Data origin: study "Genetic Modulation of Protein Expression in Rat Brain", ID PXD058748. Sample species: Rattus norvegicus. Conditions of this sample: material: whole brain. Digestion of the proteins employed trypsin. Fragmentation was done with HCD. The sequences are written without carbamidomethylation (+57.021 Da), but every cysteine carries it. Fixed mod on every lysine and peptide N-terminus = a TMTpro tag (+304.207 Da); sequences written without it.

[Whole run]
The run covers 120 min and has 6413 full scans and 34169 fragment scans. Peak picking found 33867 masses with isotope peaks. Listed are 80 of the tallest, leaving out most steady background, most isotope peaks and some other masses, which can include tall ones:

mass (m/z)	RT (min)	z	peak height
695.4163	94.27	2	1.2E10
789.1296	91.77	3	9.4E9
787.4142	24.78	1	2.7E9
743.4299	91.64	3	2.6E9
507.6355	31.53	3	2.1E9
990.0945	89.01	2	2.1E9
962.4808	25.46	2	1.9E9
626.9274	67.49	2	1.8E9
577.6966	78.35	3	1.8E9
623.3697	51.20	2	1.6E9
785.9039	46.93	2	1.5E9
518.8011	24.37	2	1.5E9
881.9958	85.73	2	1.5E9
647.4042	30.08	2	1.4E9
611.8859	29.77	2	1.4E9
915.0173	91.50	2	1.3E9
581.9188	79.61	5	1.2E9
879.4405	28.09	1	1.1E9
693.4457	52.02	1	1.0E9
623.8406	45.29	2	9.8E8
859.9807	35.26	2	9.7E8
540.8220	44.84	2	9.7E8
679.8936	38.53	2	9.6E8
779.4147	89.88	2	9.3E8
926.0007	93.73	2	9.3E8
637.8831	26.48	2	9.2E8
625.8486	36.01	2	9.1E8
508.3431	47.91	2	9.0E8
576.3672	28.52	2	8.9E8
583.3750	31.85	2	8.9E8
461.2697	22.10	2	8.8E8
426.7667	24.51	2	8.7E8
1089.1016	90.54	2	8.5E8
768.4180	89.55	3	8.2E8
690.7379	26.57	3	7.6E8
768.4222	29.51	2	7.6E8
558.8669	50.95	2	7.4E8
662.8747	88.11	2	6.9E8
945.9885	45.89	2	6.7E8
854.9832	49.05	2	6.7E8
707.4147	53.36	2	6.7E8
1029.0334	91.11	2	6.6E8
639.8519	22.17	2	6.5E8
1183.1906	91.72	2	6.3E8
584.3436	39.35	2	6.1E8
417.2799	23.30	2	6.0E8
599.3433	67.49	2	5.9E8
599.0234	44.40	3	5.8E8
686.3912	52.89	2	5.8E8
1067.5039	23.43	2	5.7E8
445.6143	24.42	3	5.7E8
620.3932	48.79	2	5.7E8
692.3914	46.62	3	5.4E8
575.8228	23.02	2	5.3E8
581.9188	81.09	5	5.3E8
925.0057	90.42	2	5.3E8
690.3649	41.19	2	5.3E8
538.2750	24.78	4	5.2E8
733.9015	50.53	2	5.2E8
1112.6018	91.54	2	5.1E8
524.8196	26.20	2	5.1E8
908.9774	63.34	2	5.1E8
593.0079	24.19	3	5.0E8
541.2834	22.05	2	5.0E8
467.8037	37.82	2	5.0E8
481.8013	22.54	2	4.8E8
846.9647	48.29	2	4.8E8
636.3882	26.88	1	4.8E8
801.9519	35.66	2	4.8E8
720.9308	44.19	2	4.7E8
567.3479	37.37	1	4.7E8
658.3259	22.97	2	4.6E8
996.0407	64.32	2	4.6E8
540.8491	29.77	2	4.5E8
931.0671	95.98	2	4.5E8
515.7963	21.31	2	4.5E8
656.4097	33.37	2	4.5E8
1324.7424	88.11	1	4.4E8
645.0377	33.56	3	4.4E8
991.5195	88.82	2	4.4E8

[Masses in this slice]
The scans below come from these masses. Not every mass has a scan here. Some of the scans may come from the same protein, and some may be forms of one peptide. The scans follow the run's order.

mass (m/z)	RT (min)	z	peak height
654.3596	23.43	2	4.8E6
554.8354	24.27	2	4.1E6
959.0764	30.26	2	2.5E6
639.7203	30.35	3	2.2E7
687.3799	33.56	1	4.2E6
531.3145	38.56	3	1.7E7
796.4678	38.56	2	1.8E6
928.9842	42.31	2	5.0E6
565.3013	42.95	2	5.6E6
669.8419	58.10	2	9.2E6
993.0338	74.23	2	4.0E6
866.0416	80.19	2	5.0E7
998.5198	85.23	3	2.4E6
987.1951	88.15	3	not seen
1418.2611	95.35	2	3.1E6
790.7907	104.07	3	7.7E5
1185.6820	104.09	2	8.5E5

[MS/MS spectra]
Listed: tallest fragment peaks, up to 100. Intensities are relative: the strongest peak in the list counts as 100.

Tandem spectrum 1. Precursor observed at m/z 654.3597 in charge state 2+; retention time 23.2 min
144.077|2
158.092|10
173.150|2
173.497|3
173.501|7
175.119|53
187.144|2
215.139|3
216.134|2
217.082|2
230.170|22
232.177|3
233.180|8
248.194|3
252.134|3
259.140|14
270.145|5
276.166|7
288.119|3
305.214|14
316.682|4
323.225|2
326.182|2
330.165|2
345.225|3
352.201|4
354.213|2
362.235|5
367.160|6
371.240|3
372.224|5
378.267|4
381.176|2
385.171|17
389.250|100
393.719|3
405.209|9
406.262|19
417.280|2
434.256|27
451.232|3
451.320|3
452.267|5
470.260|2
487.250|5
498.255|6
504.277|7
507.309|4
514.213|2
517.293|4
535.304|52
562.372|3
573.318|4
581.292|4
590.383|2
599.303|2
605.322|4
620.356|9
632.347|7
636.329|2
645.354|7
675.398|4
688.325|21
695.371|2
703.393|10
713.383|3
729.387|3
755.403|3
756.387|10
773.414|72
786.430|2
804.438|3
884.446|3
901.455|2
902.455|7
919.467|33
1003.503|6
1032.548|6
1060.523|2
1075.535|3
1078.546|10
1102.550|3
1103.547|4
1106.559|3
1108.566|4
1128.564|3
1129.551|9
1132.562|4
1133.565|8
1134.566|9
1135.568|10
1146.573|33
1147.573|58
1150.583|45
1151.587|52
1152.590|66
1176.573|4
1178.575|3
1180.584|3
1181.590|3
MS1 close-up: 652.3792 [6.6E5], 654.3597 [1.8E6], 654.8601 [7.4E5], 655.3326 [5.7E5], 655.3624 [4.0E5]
Proposed sequence: TEPATDLTR, probability 99%
Assignments:
m/z 158.092: y1-NH3
m/z 175.119: y1
m/z 187.144: internal-LT-CO
m/z 215.139: internal-LT
m/z 217.082: internal-TD
m/z 252.134: internal-PAT-H2O
m/z 259.140: y2-NH3
m/z 270.145: internal-PAT
m/z 276.166: y2
m/z 288.119: internal-ATD
m/z 305.214: whole tag
m/z 330.165: internal-TDL
m/z 371.240: y3-H2O
m/z 372.224: y3-NH3
m/z 378.267: a1
m/z 385.171: internal-PATD
m/z 389.250: y3
m/z 406.262: b1
m/z 487.250: y4-NH3
m/z 498.255: internal-PATDL
m/z 504.277: y4
m/z 507.309: a2
m/z 517.293: b2-H2O
m/z 535.304: b2
m/z 599.303: internal-PATDLT
m/z 605.322: y5
m/z 645.354: precursor-H2O^2
m/z 675.398: a4
m/z 703.393: b4
m/z 755.403: y7-H2O
m/z 756.387: y7-NH3
m/z 773.414: y7
m/z 786.430: b5-H2O
m/z 804.438: b5
m/z 884.446: y8-H2O
m/z 901.455: b6-H2O
m/z 902.455: y8
m/z 919.467: b6
m/z 1032.548: b7

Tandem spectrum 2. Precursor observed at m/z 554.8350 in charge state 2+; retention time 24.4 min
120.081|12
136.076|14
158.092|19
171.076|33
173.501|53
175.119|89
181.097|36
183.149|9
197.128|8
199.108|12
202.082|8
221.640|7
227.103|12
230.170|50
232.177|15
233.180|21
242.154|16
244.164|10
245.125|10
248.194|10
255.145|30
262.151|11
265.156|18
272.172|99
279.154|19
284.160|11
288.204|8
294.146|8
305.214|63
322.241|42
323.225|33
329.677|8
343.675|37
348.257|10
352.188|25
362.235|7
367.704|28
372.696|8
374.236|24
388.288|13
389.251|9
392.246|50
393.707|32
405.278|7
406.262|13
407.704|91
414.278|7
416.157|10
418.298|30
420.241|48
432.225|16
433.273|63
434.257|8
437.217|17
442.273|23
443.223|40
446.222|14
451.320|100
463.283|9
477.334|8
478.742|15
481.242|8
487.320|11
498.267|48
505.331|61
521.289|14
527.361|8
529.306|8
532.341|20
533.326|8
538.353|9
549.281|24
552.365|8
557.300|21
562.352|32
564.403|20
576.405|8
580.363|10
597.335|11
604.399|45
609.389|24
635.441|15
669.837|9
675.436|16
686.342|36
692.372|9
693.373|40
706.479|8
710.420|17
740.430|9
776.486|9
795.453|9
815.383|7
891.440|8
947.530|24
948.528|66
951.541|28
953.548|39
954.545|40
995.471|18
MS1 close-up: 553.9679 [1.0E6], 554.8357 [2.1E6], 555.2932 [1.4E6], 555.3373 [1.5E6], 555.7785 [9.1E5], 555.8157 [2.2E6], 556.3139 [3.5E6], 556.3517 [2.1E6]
Proposed sequence: TGVLTASR, probability 90%
Assignments:
m/z 158.092: y1-NH3
m/z 175.119: y1
m/z 245.125: y2-NH3
m/z 262.151: y2
m/z 265.156: y5-H2O^2
m/z 305.214: whole tag
m/z 406.262: b1
m/z 463.283: b2
m/z 529.306: y5-H2O
m/z 562.352: b3
m/z 675.436: b4
m/z 776.486: b5

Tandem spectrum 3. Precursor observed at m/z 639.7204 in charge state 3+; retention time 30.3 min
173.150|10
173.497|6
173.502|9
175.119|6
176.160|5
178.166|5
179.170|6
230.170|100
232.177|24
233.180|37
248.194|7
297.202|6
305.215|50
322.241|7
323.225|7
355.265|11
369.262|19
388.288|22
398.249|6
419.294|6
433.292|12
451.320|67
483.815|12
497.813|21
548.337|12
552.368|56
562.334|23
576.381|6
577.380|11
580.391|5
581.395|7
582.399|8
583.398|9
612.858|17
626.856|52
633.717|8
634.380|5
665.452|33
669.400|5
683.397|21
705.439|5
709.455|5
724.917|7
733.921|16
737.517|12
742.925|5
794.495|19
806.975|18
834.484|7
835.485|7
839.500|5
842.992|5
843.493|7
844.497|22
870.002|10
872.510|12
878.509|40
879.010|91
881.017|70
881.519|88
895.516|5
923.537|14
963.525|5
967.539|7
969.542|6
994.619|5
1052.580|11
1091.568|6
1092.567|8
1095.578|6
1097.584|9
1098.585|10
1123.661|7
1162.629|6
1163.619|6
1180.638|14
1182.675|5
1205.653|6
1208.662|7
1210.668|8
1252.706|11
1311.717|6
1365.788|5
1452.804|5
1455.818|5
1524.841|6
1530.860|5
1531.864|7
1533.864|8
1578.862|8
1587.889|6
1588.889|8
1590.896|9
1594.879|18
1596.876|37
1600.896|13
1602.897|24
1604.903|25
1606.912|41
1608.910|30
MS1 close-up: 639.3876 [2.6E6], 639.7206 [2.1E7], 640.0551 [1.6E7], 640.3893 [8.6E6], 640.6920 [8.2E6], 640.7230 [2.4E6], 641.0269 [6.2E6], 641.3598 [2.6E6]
Proposed sequence: KQEEELTK, probability 99%
Assignments:
m/z 305.215: whole tag
m/z 369.262: b1^2
m/z 433.292: b2^2
m/z 451.320: y1
m/z 497.813: b3^2
m/z 552.368: y2
m/z 562.334: b4^2
m/z 626.856: b5^2
m/z 633.717: precursor-H2O^3
m/z 665.452: y3
m/z 683.397: b6^2
m/z 724.917: b7-H2O^2
m/z 733.921: b7^2
m/z 737.517: b1
m/z 794.495: y4
m/z 923.537: y5
m/z 994.619: b3
m/z 1052.580: y6
m/z 1123.661: b4
m/z 1162.629: y7-H2O
m/z 1163.619: y7-NH3
m/z 1180.638: y7
m/z 1252.706: b5
m/z 1365.788: b6

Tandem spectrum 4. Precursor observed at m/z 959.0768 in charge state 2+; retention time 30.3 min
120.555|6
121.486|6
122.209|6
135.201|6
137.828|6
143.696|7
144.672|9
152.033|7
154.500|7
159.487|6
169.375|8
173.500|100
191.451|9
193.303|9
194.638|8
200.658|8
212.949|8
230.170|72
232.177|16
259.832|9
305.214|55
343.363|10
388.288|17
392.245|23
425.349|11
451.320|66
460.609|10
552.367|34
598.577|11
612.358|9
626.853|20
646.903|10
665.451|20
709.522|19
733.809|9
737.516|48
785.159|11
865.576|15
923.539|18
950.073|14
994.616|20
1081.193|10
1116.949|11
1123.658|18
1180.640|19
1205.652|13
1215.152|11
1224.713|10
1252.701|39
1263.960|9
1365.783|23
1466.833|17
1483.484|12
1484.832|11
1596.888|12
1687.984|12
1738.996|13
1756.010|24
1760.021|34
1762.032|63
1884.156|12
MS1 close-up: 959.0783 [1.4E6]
The same neutral mass as scan 3, in a different charge state and at about the same time. Recurring here: scan 3's b5, b5^2, b6, y1, y2, y3, y5 and y7.
Proposed sequence: KQEEELTK, probability 99%
Assignments:
m/z 305.214: whole tag
m/z 451.320: y1
m/z 552.367: y2
m/z 626.853: b5^2
m/z 665.451: y3
m/z 709.522: a1
m/z 737.516: b1
m/z 865.576: b2
m/z 923.539: y5
m/z 950.073: precursor-H2O^2
m/z 994.616: b3
m/z 1123.658: b4
m/z 1180.640: y7
m/z 1224.713: a5
m/z 1252.701: b5
m/z 1365.783: b6
m/z 1466.833: b7

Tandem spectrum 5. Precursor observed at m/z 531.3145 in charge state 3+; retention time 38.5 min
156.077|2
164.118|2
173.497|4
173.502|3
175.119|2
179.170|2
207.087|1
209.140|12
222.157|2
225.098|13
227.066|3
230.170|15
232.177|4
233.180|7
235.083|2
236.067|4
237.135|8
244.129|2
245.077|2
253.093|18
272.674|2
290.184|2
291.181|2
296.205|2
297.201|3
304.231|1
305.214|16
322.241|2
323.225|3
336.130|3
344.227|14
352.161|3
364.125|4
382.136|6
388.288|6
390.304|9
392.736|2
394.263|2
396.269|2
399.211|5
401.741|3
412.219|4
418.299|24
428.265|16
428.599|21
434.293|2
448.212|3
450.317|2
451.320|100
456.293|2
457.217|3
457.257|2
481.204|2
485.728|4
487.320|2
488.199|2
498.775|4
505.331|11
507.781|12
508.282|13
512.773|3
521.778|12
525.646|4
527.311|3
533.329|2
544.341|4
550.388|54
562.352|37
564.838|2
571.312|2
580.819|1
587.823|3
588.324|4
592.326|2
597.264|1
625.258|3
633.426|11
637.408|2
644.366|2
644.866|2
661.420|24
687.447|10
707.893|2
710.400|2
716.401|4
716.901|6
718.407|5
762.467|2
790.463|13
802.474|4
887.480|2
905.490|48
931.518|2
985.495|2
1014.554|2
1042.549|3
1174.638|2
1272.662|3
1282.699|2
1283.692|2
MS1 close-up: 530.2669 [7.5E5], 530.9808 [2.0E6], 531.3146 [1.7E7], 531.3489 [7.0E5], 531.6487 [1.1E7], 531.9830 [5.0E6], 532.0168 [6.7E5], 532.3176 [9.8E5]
Proposed sequence: LSGVEDHVK, probability 99%
Assignments:
m/z 209.140: internal-HV-CO
m/z 225.098: internal-DH-CO
m/z 227.066: internal-ED-H2O
m/z 237.135: internal-HV
m/z 244.129: internal-SGV
m/z 245.077: internal-ED
m/z 253.093: internal-DH
m/z 305.214: whole tag
m/z 344.227: y3^2
m/z 352.161: internal-DHV
m/z 364.125: internal-EDH-H2O
m/z 382.136: internal-EDH
m/z 390.304: a1
m/z 392.736: y4-H2O^2
m/z 401.741: y4^2
m/z 418.299: b1
m/z 434.293: y1-NH3
m/z 451.320: y1
m/z 457.257: y5-H2O^2
m/z 481.204: internal-VEDH
m/z 487.320: b2-H2O
m/z 505.331: b2
m/z 512.773: b7-H2O^2
m/z 521.778: b7^2
m/z 544.341: b3-H2O
m/z 550.388: y2
m/z 562.352: b3
m/z 571.312: b8^2
m/z 587.823: y8^2
m/z 588.324: y8^2 isotope
m/z 633.426: a4
m/z 661.420: b4
m/z 687.447: y3
m/z 762.467: a5
m/z 790.463: b5
m/z 802.474: y4
m/z 887.480: b6-H2O
m/z 905.490: b6
m/z 931.518: y5
m/z 1014.554: a7
m/z 1042.549: b7
m/z 1174.638: y8

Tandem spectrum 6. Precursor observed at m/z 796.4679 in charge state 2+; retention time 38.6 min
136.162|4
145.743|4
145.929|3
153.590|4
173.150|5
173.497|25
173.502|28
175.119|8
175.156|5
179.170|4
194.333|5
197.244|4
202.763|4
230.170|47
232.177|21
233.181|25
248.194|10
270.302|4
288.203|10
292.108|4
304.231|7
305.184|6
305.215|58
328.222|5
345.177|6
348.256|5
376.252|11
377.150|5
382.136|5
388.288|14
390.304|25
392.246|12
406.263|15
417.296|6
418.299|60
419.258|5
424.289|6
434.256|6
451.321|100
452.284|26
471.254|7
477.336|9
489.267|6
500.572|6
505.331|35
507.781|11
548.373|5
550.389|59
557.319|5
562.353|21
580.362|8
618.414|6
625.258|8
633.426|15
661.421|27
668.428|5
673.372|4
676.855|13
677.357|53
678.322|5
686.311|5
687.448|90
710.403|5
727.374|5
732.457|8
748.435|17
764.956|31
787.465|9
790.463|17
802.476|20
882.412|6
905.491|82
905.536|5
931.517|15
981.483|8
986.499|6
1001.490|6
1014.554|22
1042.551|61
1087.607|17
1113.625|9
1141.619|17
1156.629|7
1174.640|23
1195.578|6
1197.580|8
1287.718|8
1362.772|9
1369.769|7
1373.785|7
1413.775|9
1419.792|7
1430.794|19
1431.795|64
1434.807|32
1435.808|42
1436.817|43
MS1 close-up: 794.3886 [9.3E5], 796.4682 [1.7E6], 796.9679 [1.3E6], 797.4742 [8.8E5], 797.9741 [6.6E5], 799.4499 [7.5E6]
Same neutral mass as scan 5, at another charge and at about the same time. The peaks in common include scan 5's b6, b7, y1, y2, y3, y4, y5 and y8.
Proposed sequence: LSGVEDHVK, probability 99%
Assignments:
m/z 305.215: whole tag
m/z 382.136: internal-EDH
m/z 390.304: a1
m/z 418.299: b1
m/z 451.321: y1
m/z 477.336: a2
m/z 505.331: b2
m/z 550.389: y2
m/z 562.353: b3
m/z 633.426: a4
m/z 661.421: b4
m/z 687.448: y3
m/z 787.465: precursor-H2O^2
m/z 790.463: b5
m/z 802.476: y4
m/z 905.491: b6
m/z 931.517: y5
m/z 1014.554: a7
m/z 1042.551: b7
m/z 1087.607: y7
m/z 1113.625: a8
m/z 1141.619: b8
m/z 1156.629: y8-H2O
m/z 1174.640: y8

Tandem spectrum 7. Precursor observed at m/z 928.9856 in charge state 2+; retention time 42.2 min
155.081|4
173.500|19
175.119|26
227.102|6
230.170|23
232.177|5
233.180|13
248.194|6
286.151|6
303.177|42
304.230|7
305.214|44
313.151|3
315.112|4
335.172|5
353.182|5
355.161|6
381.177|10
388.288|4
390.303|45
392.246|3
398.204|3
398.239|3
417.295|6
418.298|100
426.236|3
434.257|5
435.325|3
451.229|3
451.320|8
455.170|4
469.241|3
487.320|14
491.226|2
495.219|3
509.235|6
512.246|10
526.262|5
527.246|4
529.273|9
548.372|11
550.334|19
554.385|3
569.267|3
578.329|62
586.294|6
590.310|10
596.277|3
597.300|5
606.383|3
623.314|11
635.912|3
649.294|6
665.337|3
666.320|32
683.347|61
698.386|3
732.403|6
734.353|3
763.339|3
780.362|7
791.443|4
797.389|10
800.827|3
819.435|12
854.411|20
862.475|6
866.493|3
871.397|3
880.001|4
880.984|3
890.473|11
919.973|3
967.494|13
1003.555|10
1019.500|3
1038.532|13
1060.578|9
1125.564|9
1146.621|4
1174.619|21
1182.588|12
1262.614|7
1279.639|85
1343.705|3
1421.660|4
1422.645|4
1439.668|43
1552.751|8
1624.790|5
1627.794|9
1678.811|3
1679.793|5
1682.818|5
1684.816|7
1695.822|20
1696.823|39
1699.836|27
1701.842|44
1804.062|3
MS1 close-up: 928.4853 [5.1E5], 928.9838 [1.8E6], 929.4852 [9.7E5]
Proposed sequence: LCPGSALGNPGPEQR, probability 99%
Assignments:
m/z 155.081: internal-PG
m/z 175.119: y1
m/z 227.102: internal-PE
m/z 286.151: y2-NH3
m/z 303.177: y2
m/z 305.214: whole tag
m/z 313.151: internal-PGSA
m/z 315.112: internal-CPG
m/z 355.161: internal-PEQ
m/z 381.177: internal-PGPE
m/z 390.303: a1
m/z 418.298: b1
m/z 426.236: internal-PGSAL
m/z 509.235: internal-PGPEQ
m/z 512.246: y4-NH3
m/z 529.273: y4
m/z 550.334: a2
m/z 569.267: y5-NH3
m/z 578.329: b2
m/z 586.294: y5
m/z 665.337: y6-H2O
m/z 666.320: y6-NH3
m/z 683.347: y6
m/z 732.403: b4
m/z 780.362: y7-NH3
m/z 791.443: a5
m/z 797.389: y7
m/z 819.435: b5
m/z 854.411: y8
m/z 862.475: a6
m/z 890.473: b6
m/z 919.973: precursor-H2O^2
m/z 967.494: y9
m/z 1003.555: b7
m/z 1038.532: y10
m/z 1060.578: b8
m/z 1125.564: y11
m/z 1146.621: a9
m/z 1174.619: b9
m/z 1182.588: y12
m/z 1262.614: y13-NH3
m/z 1279.639: y13
m/z 1421.660: y14-H2O
m/z 1422.645: y14-NH3
m/z 1439.668: y14

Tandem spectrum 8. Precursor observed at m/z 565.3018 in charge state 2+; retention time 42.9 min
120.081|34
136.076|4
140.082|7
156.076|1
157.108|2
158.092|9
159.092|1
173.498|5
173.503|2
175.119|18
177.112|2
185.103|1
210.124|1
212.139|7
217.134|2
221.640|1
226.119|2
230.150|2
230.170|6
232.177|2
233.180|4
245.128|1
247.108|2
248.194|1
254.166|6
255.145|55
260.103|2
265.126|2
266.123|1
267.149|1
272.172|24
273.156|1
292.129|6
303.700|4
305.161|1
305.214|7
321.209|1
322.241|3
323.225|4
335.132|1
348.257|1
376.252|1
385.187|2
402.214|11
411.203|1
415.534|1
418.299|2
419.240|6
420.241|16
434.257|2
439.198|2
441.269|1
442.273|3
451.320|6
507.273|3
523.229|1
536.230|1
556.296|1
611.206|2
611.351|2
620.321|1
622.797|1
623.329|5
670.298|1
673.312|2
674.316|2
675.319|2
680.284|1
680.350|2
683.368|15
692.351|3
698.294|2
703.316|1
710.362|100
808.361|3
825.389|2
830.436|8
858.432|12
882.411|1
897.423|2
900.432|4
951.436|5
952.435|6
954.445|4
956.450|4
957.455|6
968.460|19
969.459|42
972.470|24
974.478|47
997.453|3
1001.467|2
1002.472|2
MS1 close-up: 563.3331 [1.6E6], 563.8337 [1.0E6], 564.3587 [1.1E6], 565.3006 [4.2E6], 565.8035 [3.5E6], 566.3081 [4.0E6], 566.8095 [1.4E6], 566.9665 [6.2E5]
Proposed sequence: DSGFFPR, probability 50%
Assignments:
m/z 120.081: Imm-F
m/z 157.108: y1-H2O
m/z 158.092: y1-NH3
m/z 175.119: y1
m/z 217.134: internal-FP-CO
m/z 245.128: internal-FP
m/z 255.145: y2-NH3
m/z 272.172: y2
m/z 292.129: internal-SGF
m/z 305.214: whole tag
m/z 402.214: y3-NH3
m/z 419.240: y3
m/z 420.241: b1
m/z 439.198: internal-SGFF
m/z 507.273: b2
m/z 556.296: precursor-H2O^2
m/z 623.329: y5
m/z 692.351: y6-H2O
m/z 710.362: y6
m/z 830.436: a5
m/z 858.432: b5

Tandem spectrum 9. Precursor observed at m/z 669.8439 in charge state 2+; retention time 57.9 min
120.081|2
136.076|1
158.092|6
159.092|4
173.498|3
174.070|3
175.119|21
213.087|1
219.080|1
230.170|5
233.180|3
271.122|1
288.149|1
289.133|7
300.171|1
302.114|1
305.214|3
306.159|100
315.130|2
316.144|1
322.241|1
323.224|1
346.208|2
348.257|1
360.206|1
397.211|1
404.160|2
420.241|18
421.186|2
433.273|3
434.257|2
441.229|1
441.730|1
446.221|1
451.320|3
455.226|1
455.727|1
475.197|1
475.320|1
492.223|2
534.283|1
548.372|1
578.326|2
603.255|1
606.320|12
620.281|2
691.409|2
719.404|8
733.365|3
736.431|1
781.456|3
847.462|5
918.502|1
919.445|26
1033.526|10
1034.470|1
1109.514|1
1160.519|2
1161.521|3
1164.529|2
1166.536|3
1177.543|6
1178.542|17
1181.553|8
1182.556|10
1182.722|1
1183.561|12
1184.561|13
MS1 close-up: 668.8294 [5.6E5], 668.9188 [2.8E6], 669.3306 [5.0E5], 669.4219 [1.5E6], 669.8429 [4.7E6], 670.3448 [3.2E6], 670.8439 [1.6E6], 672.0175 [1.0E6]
Proposed sequence: DWLQADMR, probability 99%
Assignments:
m/z 158.092: y1-NH3
m/z 159.092: Imm-W
m/z 175.119: y1
m/z 288.149: y2-H2O
m/z 289.133: y2-NH3
m/z 300.171: internal-WL
m/z 305.214: whole tag
m/z 306.159: y2
m/z 315.130: internal-QAD
m/z 404.160: y3-NH3
m/z 420.241: b1
m/z 421.186: y3
m/z 475.197: y4-NH3
m/z 492.223: y4
m/z 578.326: a2
m/z 603.255: y5-NH3
m/z 606.320: b2
m/z 620.281: y5
m/z 691.409: a3
m/z 719.404: b3
m/z 733.365: y6
m/z 847.462: b4
m/z 918.502: b5
m/z 919.445: y7
m/z 1033.526: b6

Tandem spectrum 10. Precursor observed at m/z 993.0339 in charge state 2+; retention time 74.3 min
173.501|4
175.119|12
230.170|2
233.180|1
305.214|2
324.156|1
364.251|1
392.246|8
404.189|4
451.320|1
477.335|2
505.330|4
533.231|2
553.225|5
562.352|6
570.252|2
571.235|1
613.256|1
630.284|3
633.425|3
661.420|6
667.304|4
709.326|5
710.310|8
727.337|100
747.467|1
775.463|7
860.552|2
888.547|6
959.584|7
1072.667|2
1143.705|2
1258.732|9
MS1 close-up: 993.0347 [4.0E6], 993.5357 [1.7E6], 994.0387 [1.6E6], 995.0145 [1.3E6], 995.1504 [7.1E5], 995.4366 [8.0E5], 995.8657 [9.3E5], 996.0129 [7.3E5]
Proposed sequence: SLGVNLALADPPENDR, probability 99%
Assignments:
m/z 175.119: y1
m/z 305.214: whole tag
m/z 324.156: internal-PPE
m/z 364.251: a1
m/z 392.246: b1
m/z 404.189: y3
m/z 477.335: a2
m/z 505.330: b2
m/z 533.231: y4
m/z 553.225: internal-PPEND
m/z 562.352: b3
m/z 613.256: y5-NH3
m/z 630.284: y5
m/z 633.425: a4
m/z 661.420: b4
m/z 709.326: y6-H2O
m/z 710.310: y6-NH3
m/z 727.337: y6
m/z 747.467: a5
m/z 775.463: b5
m/z 860.552: a6
m/z 888.547: b6
m/z 959.584: b7
m/z 1072.667: b8
m/z 1143.705: b9
m/z 1258.732: b10

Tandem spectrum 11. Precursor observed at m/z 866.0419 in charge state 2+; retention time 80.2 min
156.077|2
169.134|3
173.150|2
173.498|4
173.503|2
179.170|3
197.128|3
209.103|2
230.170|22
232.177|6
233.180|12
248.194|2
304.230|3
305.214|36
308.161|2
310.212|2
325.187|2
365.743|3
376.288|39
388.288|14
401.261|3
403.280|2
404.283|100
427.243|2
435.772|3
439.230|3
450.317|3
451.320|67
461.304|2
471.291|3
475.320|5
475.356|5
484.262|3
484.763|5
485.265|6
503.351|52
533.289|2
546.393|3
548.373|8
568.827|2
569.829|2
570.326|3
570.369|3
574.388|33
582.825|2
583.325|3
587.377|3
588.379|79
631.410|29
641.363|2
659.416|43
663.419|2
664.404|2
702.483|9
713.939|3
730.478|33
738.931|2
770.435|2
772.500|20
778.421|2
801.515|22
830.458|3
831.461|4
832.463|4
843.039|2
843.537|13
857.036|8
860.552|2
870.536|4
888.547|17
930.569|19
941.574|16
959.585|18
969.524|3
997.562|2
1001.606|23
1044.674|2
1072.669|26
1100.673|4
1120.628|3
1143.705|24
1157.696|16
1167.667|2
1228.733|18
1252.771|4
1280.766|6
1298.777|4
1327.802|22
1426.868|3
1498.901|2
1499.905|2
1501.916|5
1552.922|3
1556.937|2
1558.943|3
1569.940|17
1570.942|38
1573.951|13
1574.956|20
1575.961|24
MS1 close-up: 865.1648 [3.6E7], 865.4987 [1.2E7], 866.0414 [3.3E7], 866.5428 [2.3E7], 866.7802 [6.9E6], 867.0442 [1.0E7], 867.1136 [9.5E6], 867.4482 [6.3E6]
Proposed sequence: VVAGVASALAHK, probability 99%
Assignments:
m/z 209.103: internal-AH
m/z 305.214: whole tag
m/z 376.288: a1
m/z 404.283: b1
m/z 451.320: y1
m/z 475.356: a2
m/z 503.351: b2
m/z 546.393: a3
m/z 570.369: y2-H2O
m/z 574.388: b3
m/z 588.379: y2
m/z 631.410: b4
m/z 659.416: y3
m/z 664.404: y11^2
m/z 702.483: a5
m/z 730.478: b5
m/z 772.500: y4
m/z 801.515: b6
m/z 843.537: y5
m/z 857.036: precursor-H2O^2
m/z 860.552: a7
m/z 870.536: b7-H2O
m/z 888.547: b7
m/z 930.569: y6
m/z 941.574: b8-H2O
m/z 959.585: b8
m/z 1001.606: y7
m/z 1044.674: a9
m/z 1072.669: b9
m/z 1100.673: y8
m/z 1143.705: b10
m/z 1157.696: y9
m/z 1228.733: y10
m/z 1252.771: a11
m/z 1280.766: b11
m/z 1327.802: y11

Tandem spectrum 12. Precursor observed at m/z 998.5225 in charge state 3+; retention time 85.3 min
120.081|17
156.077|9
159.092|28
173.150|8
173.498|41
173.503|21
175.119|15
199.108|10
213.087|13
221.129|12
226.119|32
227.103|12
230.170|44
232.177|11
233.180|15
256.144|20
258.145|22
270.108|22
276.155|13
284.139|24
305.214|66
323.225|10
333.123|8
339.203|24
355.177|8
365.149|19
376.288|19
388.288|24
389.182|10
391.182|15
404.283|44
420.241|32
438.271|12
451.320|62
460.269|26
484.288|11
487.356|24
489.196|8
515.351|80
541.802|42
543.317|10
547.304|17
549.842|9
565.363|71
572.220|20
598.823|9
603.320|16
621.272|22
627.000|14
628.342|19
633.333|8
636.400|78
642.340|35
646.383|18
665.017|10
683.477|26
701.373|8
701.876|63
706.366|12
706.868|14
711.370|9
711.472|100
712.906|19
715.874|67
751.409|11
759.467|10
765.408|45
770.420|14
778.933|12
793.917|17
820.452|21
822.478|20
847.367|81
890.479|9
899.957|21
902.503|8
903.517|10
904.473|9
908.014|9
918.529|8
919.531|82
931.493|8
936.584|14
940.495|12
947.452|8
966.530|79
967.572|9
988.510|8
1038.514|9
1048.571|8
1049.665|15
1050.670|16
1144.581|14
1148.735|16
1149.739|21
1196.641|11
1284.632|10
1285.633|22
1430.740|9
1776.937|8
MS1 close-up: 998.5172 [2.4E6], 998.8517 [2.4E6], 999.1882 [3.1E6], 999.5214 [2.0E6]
Proposed sequence: DKDDNSFVGPDFEPWANK, probability 99%
Assignments:
m/z 120.081: Imm-F
m/z 159.092: Imm-W
m/z 270.108: internal-GPD
m/z 305.214: whole tag
m/z 355.177: internal-PWA
m/z 420.241: b1
m/z 451.320: y1
m/z 460.269: y5^2
m/z 484.288: b3^2
m/z 489.196: internal-PDFE
m/z 541.802: b4^2
m/z 565.363: y2
m/z 598.823: b5^2
m/z 633.333: b6-H2O^2
m/z 636.400: y3
m/z 642.340: b6^2
m/z 706.868: b7-H2O^2
m/z 715.874: b7^2
m/z 765.408: b8^2
m/z 793.917: b9^2
m/z 822.478: y4
m/z 899.957: b11^2
m/z 902.503: y5-NH3
m/z 919.531: y5
m/z 967.572: b3
m/z 1048.571: y6
m/z 1196.641: b5
m/z 1430.740: b7

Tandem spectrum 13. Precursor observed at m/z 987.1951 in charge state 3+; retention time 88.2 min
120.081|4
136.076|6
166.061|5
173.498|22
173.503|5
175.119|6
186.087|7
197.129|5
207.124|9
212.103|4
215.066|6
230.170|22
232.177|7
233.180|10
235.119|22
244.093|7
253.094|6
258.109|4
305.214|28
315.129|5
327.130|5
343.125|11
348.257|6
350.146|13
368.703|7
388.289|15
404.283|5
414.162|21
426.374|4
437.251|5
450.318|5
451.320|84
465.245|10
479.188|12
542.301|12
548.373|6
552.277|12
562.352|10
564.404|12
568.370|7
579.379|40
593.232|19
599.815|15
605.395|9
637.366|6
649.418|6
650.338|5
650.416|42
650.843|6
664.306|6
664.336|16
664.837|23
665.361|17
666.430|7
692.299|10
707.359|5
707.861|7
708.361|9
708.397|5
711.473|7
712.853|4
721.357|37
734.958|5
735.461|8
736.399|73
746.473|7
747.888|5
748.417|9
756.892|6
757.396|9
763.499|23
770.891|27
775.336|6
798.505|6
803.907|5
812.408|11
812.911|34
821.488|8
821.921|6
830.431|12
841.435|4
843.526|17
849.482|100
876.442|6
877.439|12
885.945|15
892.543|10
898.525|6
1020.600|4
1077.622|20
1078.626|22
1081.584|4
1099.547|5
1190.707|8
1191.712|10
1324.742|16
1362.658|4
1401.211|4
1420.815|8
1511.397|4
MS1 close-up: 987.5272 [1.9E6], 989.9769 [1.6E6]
Proposed sequence: CSLALPHDENVTQLGQELAQK, probability 99%
Assignments:
m/z 186.087: internal-GQ
m/z 207.124: internal-PH-CO
m/z 235.119: internal-PH
m/z 244.093: internal-EN
m/z 253.094: internal-HD
m/z 258.109: internal-QE
m/z 305.214: whole tag
m/z 315.129: internal-GQE
m/z 350.146: internal-PHD
m/z 437.251: a1
m/z 451.320: y1
m/z 465.245: b1
m/z 479.188: internal-PHDE
m/z 542.301: b7^2
m/z 552.277: b2
m/z 562.352: y2-NH3
m/z 579.379: y2
m/z 593.232: internal-PHDEN
m/z 599.815: b8^2
m/z 637.366: a3
m/z 650.416: y3
m/z 664.336: b9^2
m/z 664.837: b9^2 isotope
m/z 665.361: b3
m/z 692.299: internal-PHDENV
m/z 721.357: b10^2
m/z 736.399: b4
m/z 746.473: y4-NH3
m/z 763.499: y4
m/z 770.891: b11^2
m/z 812.408: b12-H2O^2
m/z 821.488: a5
m/z 849.482: b5
m/z 876.442: b13-H2O^2
m/z 892.543: y5
m/z 1020.600: y6
m/z 1077.622: y7
m/z 1078.626: y7 isotope
m/z 1190.707: y8
m/z 1191.712: y8 isotope

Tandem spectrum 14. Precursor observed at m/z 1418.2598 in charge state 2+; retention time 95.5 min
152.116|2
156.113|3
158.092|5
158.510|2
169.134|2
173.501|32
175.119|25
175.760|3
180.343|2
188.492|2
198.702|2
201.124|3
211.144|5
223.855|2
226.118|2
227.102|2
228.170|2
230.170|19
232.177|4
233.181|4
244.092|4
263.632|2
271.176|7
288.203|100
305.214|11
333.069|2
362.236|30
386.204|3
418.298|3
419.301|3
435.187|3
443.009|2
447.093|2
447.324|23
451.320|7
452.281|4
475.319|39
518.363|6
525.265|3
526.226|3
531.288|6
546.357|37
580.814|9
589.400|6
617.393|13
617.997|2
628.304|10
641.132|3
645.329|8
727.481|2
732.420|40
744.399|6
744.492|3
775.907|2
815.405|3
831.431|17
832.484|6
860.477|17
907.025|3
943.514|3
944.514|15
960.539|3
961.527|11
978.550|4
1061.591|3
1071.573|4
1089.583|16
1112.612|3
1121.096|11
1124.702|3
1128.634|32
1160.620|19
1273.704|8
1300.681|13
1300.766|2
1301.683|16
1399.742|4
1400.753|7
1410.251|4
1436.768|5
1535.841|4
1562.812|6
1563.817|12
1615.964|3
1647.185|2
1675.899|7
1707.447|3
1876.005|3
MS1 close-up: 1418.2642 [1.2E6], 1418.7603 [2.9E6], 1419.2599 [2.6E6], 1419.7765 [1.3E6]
Proposed sequence: GLAADQTQALYVGDAILSVNGADLR, probability 99%
Assignments:
m/z 158.092: y1-NH3
m/z 175.119: y1
m/z 201.124: internal-LS
m/z 244.092: internal-DQ
m/z 271.176: y2-NH3
m/z 288.203: y2
m/z 305.214: whole tag
m/z 362.236: b1
m/z 386.204: y3-NH3
m/z 435.187: internal-YVGD
m/z 447.324: a2
m/z 475.319: b2
m/z 518.363: a3
m/z 531.288: y5
m/z 546.357: b3
m/z 589.400: a4
m/z 617.393: b4
m/z 628.304: y6-NH3
m/z 645.329: y6
m/z 732.420: b5
m/z 744.399: y7
m/z 831.431: y8
m/z 832.484: a6
m/z 860.477: b6
m/z 943.514: b7-H2O
m/z 944.514: y9
m/z 961.527: b7
m/z 1061.591: a8
m/z 1071.573: b8-H2O
m/z 1089.583: b8
m/z 1128.634: y11
m/z 1160.620: b9
m/z 1273.704: b10
m/z 1300.681: y13
m/z 1301.683: y13 isotope
m/z 1399.742: y14
m/z 1436.768: b11
m/z 1535.841: b12
m/z 1562.812: y15
m/z 1675.899: y16

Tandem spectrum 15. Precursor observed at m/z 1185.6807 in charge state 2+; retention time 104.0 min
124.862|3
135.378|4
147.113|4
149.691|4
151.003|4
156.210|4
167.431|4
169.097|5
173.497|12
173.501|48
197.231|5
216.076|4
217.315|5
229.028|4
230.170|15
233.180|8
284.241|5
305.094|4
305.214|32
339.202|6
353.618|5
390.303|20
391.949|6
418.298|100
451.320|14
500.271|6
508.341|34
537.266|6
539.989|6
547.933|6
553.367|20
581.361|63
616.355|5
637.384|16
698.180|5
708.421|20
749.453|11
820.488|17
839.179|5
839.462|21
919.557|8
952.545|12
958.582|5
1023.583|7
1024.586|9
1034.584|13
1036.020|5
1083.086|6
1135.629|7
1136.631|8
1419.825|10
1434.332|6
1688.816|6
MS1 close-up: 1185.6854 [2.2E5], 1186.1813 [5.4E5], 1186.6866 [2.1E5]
Proposed sequence: LYPAAVDTIVAIMAEGK, probability 99%
Assignments:
m/z 169.097: internal-PA
m/z 305.214: whole tag
m/z 339.202: internal-PAAV
m/z 390.303: a1
m/z 418.298: b1
m/z 451.320: y1
m/z 508.341: y2
m/z 553.367: a2
m/z 581.361: b2
m/z 637.384: y3
m/z 708.421: y4
m/z 749.453: b4
m/z 820.488: b5
m/z 839.462: y5
m/z 919.557: b6
m/z 952.545: y6
m/z 1023.583: y7
m/z 1034.584: b7
m/z 1135.629: b8
m/z 1136.631: b8 isotope

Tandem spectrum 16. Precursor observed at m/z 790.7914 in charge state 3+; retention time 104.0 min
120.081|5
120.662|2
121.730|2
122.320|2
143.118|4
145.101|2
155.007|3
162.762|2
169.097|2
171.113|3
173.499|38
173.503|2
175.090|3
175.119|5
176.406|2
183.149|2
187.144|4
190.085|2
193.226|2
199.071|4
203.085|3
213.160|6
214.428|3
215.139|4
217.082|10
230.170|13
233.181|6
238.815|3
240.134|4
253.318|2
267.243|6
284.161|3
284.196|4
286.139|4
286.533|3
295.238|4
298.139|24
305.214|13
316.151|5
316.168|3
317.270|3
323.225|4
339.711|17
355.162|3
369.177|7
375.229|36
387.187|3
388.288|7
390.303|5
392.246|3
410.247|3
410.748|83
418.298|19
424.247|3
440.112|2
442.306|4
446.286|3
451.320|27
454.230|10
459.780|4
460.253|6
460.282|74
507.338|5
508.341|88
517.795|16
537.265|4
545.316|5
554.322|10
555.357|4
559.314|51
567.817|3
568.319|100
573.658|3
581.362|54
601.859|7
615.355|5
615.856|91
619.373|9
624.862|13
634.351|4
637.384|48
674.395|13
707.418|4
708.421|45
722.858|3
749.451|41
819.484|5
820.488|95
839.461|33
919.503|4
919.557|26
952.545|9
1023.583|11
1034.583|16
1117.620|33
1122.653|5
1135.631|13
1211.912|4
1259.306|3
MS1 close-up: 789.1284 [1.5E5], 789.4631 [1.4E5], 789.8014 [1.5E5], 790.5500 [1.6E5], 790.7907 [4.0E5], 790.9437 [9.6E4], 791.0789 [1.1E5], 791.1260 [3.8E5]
The same neutral mass as scan 15, at another charge and at about the same time. Recurring here: scan 15's b8, y1, y2, y3, y4, y5, y6 and y7.
Proposed sequence: LYPAAVDTIVAIMAEGK, probability 99%
Assignments:
m/z 143.118: internal-AV-CO
m/z 169.097: internal-PA
m/z 171.113: internal-AV
m/z 175.090: internal-MA-CO
m/z 187.144: internal-TI-CO
m/z 199.071: internal-DT-H2O
m/z 203.085: internal-MA
m/z 213.160: internal-IV
m/z 215.139: internal-TI
m/z 217.082: internal-DT
m/z 240.134: internal-PAA
m/z 284.196: internal-IVA
m/z 286.139: internal-AVD
m/z 298.139: internal-VDT-H2O
m/z 305.214: whole tag
m/z 316.151: internal-VDT
m/z 316.168: internal-AIM
m/z 387.187: internal-AVDT
m/z 390.303: a1
m/z 418.298: b1
m/z 451.320: y1
m/z 454.230: internal-PAAVD
m/z 508.341: y2
m/z 581.362: b2
m/z 619.373: y3-H2O
m/z 637.384: y3
m/z 708.421: y4
m/z 749.451: b4
m/z 820.488: b5
m/z 839.461: y5
m/z 919.557: b6
m/z 952.545: y6
m/z 1023.583: y7
m/z 1034.583: b7
m/z 1117.620: b8-H2O
m/z 1122.653: y8
m/z 1135.631: b8

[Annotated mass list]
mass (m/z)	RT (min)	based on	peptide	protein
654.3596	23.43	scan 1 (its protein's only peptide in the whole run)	TEPATDLTR	Lss (rests on one peptide)
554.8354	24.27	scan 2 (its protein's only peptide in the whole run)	TGVLTASR	Pcdh9 (rests on one peptide)
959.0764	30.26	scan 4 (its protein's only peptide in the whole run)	KQEEELTK	Ubxn4 (rests on one peptide)
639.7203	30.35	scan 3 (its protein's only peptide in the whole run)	KQEEELTK	Ubxn4 (rests on one peptide)
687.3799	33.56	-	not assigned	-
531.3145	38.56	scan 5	LSGVEDHVK	Slc12a2
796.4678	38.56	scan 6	LSGVEDHVK	Slc12a2
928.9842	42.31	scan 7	LCPGSALGNPGPEQR	Slc4a3
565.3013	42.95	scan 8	DSGFFPR (only a guess)	Slc4a3, if the peptide is right
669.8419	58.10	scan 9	DWLQADMR	Slc12a2
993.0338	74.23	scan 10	SLGVNLALADPPENDR	Vps35l
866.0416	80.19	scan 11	VVAGVASALAHK	Hemoglobin subunit beta-2 (P11517) (or a close relative)
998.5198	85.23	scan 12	DKDDNSFVGPDFEPWANK	Vps35l
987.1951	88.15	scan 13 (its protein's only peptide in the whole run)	CSLALPHDENVTQLGQELAQK	Zc3h7b (rests on one peptide)
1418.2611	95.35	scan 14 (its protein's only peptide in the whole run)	GLAADQTQALYVGDAILSVNGADLR	Sntb1 (rests on one peptide)
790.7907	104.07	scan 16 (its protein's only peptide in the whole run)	LYPAAVDTIVAIMAEGK	Mcts1 (rests on one peptide)
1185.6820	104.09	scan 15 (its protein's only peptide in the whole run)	LYPAAVDTIVAIMAEGK	Mcts1 (rests on one peptide)

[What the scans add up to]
- Scans 5, 6 and 9: 2 peptides of Solute carrier family 12 member 2 (Slc12a2, E9PTX9). These scans cover residues 768-776 and 882-889 of its 1203 residues.
- Scans 10 and 12: 2 peptides of VPS35 endosomal protein-sorting factor-like (Vps35l, Q5XI83). These scans cover residues 103-120 and 467-482 of its 936 residues.